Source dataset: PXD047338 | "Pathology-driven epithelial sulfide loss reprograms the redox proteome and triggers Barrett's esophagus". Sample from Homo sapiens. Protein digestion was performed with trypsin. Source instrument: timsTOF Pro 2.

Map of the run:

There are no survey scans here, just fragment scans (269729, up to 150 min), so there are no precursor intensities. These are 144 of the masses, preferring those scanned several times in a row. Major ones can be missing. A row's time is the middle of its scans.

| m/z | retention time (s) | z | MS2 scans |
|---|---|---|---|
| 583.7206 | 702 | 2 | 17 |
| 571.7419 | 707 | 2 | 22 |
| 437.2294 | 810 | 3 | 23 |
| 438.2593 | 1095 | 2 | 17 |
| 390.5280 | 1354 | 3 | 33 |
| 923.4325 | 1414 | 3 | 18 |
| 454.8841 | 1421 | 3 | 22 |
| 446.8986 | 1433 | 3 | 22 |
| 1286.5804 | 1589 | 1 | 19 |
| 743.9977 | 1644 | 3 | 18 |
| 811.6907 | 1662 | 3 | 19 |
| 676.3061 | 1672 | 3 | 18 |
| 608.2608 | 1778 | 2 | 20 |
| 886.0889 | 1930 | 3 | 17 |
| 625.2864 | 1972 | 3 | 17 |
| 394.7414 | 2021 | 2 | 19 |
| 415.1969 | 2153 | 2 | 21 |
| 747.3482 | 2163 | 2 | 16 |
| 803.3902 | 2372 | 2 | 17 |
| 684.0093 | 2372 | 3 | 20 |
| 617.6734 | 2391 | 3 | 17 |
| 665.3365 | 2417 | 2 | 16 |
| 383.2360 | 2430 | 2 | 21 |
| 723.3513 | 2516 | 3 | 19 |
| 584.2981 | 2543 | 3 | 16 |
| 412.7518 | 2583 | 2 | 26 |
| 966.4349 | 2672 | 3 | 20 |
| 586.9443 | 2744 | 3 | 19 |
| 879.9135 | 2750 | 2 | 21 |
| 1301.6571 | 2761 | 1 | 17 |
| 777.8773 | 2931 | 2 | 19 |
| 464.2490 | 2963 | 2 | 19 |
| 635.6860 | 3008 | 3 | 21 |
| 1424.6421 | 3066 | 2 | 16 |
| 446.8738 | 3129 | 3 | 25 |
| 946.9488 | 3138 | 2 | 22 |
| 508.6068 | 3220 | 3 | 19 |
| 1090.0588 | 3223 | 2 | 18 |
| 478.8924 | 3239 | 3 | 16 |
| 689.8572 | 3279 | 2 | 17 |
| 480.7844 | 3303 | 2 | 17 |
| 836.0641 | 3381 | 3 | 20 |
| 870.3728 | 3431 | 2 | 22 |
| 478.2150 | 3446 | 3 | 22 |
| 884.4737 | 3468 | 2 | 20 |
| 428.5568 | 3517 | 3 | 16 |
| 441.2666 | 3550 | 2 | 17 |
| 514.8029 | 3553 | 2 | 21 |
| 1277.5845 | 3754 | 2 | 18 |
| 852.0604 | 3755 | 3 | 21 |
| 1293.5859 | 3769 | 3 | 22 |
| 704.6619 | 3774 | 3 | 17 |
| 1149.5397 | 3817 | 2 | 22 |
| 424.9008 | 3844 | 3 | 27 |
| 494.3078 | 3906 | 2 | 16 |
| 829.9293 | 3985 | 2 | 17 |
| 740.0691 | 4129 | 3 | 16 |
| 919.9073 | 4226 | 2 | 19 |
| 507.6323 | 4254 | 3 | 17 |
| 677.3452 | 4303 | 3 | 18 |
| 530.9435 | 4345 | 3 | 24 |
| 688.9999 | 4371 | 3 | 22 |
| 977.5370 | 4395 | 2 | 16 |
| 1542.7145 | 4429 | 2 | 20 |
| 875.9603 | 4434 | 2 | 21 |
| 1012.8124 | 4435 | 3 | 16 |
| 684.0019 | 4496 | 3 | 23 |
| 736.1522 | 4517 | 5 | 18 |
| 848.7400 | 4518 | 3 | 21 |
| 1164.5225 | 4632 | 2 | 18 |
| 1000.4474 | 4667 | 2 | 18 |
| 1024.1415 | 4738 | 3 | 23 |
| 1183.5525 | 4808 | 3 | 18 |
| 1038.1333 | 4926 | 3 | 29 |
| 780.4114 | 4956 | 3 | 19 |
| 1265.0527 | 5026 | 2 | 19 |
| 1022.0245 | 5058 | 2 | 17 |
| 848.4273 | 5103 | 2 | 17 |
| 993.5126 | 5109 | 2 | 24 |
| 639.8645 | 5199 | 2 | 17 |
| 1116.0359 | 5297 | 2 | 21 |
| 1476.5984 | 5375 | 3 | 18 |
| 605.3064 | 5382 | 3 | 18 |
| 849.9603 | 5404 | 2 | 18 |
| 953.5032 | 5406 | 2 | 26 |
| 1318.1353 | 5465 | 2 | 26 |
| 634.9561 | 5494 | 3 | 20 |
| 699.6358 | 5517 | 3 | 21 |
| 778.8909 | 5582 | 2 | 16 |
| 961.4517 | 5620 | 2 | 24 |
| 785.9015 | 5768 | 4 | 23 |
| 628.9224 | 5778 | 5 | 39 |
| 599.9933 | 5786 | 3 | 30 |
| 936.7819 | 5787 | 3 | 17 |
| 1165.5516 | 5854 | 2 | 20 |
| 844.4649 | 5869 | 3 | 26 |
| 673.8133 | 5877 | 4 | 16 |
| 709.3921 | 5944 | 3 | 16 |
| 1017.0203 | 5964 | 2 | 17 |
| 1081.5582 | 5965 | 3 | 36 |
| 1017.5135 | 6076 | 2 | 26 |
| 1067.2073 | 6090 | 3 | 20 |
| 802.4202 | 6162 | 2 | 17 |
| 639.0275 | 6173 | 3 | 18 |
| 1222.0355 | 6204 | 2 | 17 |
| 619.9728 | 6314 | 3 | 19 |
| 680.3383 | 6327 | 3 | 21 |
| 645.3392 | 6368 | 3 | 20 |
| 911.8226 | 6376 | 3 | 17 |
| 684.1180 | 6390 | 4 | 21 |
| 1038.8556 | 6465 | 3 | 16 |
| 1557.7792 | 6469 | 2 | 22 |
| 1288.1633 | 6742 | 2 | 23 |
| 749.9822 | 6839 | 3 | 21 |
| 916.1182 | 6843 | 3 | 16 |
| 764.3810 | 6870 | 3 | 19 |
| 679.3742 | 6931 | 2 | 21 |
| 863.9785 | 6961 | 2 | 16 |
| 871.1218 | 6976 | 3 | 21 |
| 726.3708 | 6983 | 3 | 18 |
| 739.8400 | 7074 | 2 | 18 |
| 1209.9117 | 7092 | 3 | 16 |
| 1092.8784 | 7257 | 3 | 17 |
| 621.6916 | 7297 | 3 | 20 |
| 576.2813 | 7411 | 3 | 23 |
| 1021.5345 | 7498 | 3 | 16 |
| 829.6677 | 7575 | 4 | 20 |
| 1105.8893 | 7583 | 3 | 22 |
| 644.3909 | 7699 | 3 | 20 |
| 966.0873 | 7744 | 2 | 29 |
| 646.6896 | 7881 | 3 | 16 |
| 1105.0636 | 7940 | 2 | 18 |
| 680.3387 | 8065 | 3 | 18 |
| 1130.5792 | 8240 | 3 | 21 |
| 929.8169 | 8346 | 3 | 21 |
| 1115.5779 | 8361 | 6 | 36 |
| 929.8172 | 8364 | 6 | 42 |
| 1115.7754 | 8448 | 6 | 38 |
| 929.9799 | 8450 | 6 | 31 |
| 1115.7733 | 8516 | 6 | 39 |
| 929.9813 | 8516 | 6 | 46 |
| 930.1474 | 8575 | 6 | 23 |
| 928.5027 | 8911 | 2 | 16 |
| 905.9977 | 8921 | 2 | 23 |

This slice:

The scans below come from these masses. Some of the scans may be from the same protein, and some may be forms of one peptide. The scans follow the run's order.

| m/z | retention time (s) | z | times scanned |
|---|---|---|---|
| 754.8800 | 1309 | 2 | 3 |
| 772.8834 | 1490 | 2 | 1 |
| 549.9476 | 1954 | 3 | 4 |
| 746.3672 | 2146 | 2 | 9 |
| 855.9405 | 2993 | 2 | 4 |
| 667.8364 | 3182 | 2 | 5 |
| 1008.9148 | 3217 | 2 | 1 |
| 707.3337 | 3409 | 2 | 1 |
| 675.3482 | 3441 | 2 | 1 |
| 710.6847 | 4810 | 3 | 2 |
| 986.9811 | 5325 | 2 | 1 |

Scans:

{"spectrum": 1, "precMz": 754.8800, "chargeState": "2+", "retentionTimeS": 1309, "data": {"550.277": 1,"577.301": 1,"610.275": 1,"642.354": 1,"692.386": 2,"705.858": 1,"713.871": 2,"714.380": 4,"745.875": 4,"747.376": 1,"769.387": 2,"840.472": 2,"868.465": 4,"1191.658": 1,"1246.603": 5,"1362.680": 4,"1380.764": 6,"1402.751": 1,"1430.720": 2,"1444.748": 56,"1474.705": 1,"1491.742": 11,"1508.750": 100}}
Peptide candidates:
1. QRVQEQVM(ox)M(ox)TVK - uncertain
From: Plakophilin-1 (PKP1, Q13835), if the peptide is right
Fragment assignments:
* 769.39 = b6
* 868.47 = b7
* 577.30 = y5-CH4SO
* 1362.68 = y11-H2O
* 840.47 = a7
* 745.88 = precursor-H2O^2
* 1508.75 = precursor

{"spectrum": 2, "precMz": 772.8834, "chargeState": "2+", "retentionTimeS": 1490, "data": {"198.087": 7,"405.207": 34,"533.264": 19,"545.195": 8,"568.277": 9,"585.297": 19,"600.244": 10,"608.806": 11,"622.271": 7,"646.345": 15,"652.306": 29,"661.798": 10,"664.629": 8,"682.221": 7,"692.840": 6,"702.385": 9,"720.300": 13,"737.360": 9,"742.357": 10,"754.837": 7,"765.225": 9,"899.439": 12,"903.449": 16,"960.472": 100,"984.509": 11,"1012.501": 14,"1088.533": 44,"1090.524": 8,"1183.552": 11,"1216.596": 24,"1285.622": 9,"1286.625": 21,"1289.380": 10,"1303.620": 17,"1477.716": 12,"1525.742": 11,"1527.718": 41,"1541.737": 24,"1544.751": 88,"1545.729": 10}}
Peptide candidates:
1. AAVSQQGEQLQTER - secure
From: FYVE and coiled-coil domain-containing protein 1 (FYCO1, Q9BQS8)
Fragment assignments:
* 405.21 = y3
* 533.26 = y4
* 646.35 = y5
* 903.45 = y7
* 960.47 = y8
* 1088.53 = y9
* 1216.60 = y10
* 608.81 = y10^2
* 1303.62 = y11
* 652.31 = y11^2
* 737.36 = y13^2
* 585.30 = b6
* 1012.50 = b10
* 1285.62 = y11-H2O
* 692.84 = y12-H2O^2
* 568.28 = b6-NH3
* 984.51 = a10
* 1544.75 = precursor

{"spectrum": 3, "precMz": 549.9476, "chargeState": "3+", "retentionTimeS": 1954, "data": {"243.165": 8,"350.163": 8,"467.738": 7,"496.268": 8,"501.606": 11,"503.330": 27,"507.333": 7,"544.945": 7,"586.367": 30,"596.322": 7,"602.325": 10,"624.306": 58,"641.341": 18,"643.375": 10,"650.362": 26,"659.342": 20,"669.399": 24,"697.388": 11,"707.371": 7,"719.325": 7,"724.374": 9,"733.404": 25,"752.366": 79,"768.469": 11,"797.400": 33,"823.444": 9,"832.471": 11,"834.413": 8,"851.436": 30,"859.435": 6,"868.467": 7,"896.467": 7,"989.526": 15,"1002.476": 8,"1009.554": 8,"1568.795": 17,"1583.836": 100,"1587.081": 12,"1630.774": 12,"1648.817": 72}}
Peptide candidates:
1. (pyro)-QRVQEQVM(ox)M(ox)TVKR - probable
From: Plakophilin-1 (PKP1, Q13835)
Fragment assignments:
* 503.33 = y4
* 650.36 = y5
* 797.40 = y6
* 896.47 = y7
* 624.31 = b5
* 752.37 = b6
* 851.44 = b7
* 243.17 = y4-H2O^2
* 586.37 = y5-CH4SO
* 733.40 = y6-CH4SO
* 832.47 = y7-CH4SO
* 834.41 = b7-NH3
* 724.37 = a6
* 823.44 = a7

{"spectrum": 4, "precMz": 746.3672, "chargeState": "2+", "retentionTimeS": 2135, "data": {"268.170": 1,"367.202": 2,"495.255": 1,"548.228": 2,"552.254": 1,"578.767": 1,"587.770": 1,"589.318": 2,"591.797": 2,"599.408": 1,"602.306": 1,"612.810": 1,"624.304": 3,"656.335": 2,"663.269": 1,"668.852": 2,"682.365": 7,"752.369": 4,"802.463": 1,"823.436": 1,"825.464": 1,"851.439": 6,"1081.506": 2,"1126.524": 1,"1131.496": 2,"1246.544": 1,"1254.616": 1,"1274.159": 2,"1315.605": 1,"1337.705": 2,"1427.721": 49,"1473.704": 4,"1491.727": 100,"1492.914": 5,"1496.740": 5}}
Relative to scan 3, this peptide measures about 156.10 Da lighter. The peaks in common include that scan's b5, b6 and b7.
Peptide candidates:
1. (pyro)-QRVQEQVM(ox)M(ox)TVK - probable
From: Plakophilin-1 (PKP1, Q13835)
Fragment assignments:
* 612.81 = y10^2
* 367.20 = b3
* 624.30 = b5
* 752.37 = b6
* 851.44 = b7
* 1246.54 = b10
* 1081.51 = b9-CH4SO
* 823.44 = a7
* 1491.73 = precursor

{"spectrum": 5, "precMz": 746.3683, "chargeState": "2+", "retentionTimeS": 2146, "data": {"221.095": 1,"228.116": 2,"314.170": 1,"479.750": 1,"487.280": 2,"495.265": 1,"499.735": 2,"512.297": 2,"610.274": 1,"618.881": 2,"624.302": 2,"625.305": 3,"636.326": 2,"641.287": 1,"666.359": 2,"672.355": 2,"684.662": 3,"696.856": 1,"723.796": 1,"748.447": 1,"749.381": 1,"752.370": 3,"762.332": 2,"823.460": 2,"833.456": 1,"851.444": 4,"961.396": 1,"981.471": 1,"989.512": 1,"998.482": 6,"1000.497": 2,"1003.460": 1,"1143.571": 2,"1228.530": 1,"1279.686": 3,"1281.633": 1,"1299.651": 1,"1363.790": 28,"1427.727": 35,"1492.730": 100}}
Same precursor as scan 4 and at about the same time. The peaks in common include scan 4's b5, b6 and b7.
Peptide candidates:
1. (pyro)-QRVQEQVM(ox)M(ox)TVK - probable
From: Plakophilin-1 (PKP1, Q13835)
Fragment assignments:
* 641.29 = y5
* 495.27 = b4
* 624.30 = b5
* 752.37 = b6
* 851.44 = b7
* 998.48 = b8
* 499.74 = b8^2
* 1228.53 = b10-H2O

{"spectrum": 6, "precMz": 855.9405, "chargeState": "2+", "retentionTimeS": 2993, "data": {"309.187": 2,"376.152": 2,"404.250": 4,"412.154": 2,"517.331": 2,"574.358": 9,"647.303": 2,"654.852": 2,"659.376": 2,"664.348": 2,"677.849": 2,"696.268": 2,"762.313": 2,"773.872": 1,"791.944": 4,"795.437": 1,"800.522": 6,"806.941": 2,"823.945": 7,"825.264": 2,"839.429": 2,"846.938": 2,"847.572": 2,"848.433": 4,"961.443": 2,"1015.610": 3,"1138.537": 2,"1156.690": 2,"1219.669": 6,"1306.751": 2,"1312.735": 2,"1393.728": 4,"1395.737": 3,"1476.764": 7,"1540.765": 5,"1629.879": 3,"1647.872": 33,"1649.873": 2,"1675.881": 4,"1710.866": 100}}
Peptide candidates:
1. GLM(ox)SSGM(ox)SQLIGLKEK - secure
From: Plakophilin-1 (PKP1, Q13835)
Fragment assignments:
* 404.25 = y3
* 517.33 = y4
* 574.36 = y5
* 800.52 = y7
* 1015.61 = y9
* 1219.67 = y11
* 1393.73 = y13
* 1540.77 = y14
* 696.27 = b7
* 1476.76 = y14-CH4SO
* 823.95 = precursor-CH4SO^2
* 846.94 = precursor-H2O^2
* 1710.87 = precursor

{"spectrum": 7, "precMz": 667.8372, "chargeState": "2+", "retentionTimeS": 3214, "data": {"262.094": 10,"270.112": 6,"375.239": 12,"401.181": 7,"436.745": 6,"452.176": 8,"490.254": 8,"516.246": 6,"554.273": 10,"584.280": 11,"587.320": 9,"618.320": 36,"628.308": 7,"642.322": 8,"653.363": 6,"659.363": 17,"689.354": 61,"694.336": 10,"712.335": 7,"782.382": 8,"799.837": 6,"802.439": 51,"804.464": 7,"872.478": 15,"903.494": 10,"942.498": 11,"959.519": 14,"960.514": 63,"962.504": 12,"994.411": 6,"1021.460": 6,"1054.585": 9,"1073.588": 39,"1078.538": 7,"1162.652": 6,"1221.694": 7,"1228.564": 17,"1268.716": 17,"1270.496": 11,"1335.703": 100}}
Peptide candidates:
1. NM(ox)LGTLAGAN(deam)SLR - secure
From: Plakophilin-1 (PKP1, Q13835)
Fragment assignments:
* 375.24 = y3
* 490.25 = y4
* 618.32 = y6
* 689.35 = y7
* 802.44 = y8
* 903.49 = y9
* 960.51 = y10
* 1073.59 = y11
* 942.50 = y10-H2O
* 628.31 = b6-H2O
* 653.36 = b7-CH4SO

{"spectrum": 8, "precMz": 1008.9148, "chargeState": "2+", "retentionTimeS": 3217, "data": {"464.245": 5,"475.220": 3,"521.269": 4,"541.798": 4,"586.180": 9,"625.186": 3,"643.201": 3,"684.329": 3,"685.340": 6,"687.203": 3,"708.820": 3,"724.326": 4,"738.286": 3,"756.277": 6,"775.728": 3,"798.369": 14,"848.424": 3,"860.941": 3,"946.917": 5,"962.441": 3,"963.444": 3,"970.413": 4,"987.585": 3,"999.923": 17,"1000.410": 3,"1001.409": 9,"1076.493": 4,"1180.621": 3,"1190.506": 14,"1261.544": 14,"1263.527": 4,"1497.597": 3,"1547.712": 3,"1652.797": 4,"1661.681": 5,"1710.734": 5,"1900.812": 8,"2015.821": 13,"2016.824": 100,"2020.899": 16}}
Peptide candidates:
1. GSM(diox)YDGLADNYNYGTTSR - outside chance
From: Plakophilin-1 (PKP1, Q13835), if the peptide is right
Fragment assignments:
* 464.25 = y4
* 521.27 = y5
* 684.33 = y6
* 798.37 = y7
* 1190.51 = y10
* 1261.54 = y11
* 586.18 = b5
* 643.20 = b6
* 756.28 = b7
* 625.19 = b6-H2O
* 1000.41 = precursor-NH3^2
* 2016.82 = precursor

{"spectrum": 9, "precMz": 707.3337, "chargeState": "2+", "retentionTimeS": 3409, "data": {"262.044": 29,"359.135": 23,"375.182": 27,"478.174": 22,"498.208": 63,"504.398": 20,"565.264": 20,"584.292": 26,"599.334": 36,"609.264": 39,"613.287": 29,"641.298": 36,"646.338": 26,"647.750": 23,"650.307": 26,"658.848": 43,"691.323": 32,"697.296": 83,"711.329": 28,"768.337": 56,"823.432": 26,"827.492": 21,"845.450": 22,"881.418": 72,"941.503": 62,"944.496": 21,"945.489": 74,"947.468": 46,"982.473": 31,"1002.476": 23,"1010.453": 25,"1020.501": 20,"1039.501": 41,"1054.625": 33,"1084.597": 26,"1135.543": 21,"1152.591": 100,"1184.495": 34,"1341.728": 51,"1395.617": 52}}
Compared with scan 7, the neutral mass is about 78.99 Da heavier. Moved by the same mass: that scan's y7 to 768.34, y8 to 881.42, y9 to 982.47, y10 to 1039.50, y11 to 1152.59.
Peptide candidates:
1. NM(ox)LGTLAGANS(ph)LR - probable
From: Plakophilin-1 (PKP1, Q13835)
Fragment assignments:
* 697.30 = y6
* 768.34 = y7
* 881.42 = y8
* 982.47 = y9
* 1039.50 = y10
* 1152.59 = y11
* 650.31 = y12^2
* 599.33 = y6-H3PO4
* 941.50 = y10-H3PO4
* 1135.54 = y11-NH3
* 641.30 = y12-H2O^2

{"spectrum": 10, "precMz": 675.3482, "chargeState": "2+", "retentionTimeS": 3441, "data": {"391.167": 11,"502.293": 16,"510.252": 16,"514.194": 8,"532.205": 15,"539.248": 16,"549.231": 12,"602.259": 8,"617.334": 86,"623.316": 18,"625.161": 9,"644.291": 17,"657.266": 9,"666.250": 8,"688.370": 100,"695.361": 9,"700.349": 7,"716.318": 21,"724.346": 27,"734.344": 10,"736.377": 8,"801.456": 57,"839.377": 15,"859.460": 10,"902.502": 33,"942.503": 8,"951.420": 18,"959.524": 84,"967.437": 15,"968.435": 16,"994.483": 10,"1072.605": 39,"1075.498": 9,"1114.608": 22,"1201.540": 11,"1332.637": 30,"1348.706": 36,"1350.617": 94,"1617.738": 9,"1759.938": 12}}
Peptide candidates:
1. NM(diox)LGTLAGANSLR - probable
From: Plakophilin-1 (PKP1, Q13835)
Fragment assignments:
* 617.33 = y6
* 688.37 = y7
* 801.46 = y8
* 902.50 = y9
* 959.52 = y10
* 1072.61 = y11
* 391.17 = b3
* 549.23 = b5
* 942.50 = y10-NH3
* 532.21 = b5-NH3

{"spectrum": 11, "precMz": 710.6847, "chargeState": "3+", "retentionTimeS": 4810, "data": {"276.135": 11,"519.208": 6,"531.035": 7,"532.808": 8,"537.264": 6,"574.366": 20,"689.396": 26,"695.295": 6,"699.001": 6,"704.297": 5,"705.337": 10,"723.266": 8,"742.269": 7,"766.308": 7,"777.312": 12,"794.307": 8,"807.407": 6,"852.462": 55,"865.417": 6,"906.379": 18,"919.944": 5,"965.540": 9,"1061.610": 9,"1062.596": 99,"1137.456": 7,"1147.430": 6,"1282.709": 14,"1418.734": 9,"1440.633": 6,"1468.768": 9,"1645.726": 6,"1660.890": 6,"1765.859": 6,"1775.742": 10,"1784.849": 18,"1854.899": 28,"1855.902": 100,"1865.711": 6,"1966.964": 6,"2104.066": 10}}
Peptide candidates:
1. FQAGNGSWGYPIYN(deam)GTLKR - uncertain
From: Plakophilin-1 (PKP1, Q13835), if the peptide is right
Fragment assignments:
* 574.37 = y5
* 689.40 = y6
* 852.46 = y7
* 965.54 = y8
* 1062.60 = y9
* 1468.77 = y12
* 1854.90 = y17
* 276.14 = b2
* 1765.86 = y16-H2O

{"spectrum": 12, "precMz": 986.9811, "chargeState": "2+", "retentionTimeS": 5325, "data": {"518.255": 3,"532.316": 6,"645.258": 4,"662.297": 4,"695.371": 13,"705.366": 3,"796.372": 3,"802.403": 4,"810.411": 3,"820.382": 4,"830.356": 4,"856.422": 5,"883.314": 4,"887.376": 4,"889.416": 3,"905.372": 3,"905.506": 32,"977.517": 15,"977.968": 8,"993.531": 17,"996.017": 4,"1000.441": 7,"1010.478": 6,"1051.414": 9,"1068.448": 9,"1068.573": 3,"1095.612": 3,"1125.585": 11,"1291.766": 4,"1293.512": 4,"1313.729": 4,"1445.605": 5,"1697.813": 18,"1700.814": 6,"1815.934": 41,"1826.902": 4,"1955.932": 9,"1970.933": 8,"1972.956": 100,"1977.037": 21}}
Peptide candidates:
1. FQAGNGSWGYPIYNGTLK - probable
From: Plakophilin-1 (PKP1, Q13835)
Fragment assignments:
* 532.32 = y5
* 695.37 = y6
* 905.51 = y8
* 1068.57 = y9
* 1125.59 = y10
* 1697.81 = y16
* 662.30 = b7
* 905.37 = b9
* 1068.45 = b10
* 645.26 = b7-NH3
* 830.36 = b8-H2O
* 887.38 = b9-H2O
* 1051.41 = b10-NH3
* 977.97 = precursor-H2O^2
* 1972.96 = precursor

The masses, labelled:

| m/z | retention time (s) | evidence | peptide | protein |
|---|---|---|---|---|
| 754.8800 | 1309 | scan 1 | QRVQEQVM(ox)M(ox)TVK (uncertain) | PKP1, if the peptide is right |
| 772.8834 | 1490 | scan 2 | AAVSQQGEQLQTER | FYCO1 |
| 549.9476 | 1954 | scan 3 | (pyro)-QRVQEQVM(ox)M(ox)TVKR | PKP1 |
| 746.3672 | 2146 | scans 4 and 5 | (pyro)-QRVQEQVM(ox)M(ox)TVK | PKP1 |
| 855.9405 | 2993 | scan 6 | GLM(ox)SSGM(ox)SQLIGLKEK | PKP1 |
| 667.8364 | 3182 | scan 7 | NM(ox)LGTLAGAN(deam)SLR | PKP1 |
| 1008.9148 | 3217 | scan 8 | GSM(diox)YDGLADNYNYGTTSR (only a guess) | PKP1, if the peptide is right |
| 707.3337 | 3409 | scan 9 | NM(ox)LGTLAGANS(ph)LR | PKP1 |
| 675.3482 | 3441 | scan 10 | NM(diox)LGTLAGANSLR | PKP1 |
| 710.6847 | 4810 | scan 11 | FQAGNGSWGYPIYN(deam)GTLKR (only a guess) | PKP1, if the peptide is right |
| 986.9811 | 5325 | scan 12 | FQAGNGSWGYPIYNGTLK | PKP1 |

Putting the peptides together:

- Scans 3, 4, 5, 6, 7, 9, 10 and 12: 5 peptides of Plakophilin-1 (PKP1, Q13835). These scans cover residues 39-51, 92-109, 580-595 and 729-741 of its 747 residues. Scans 1, 8 and 11 may belong here too.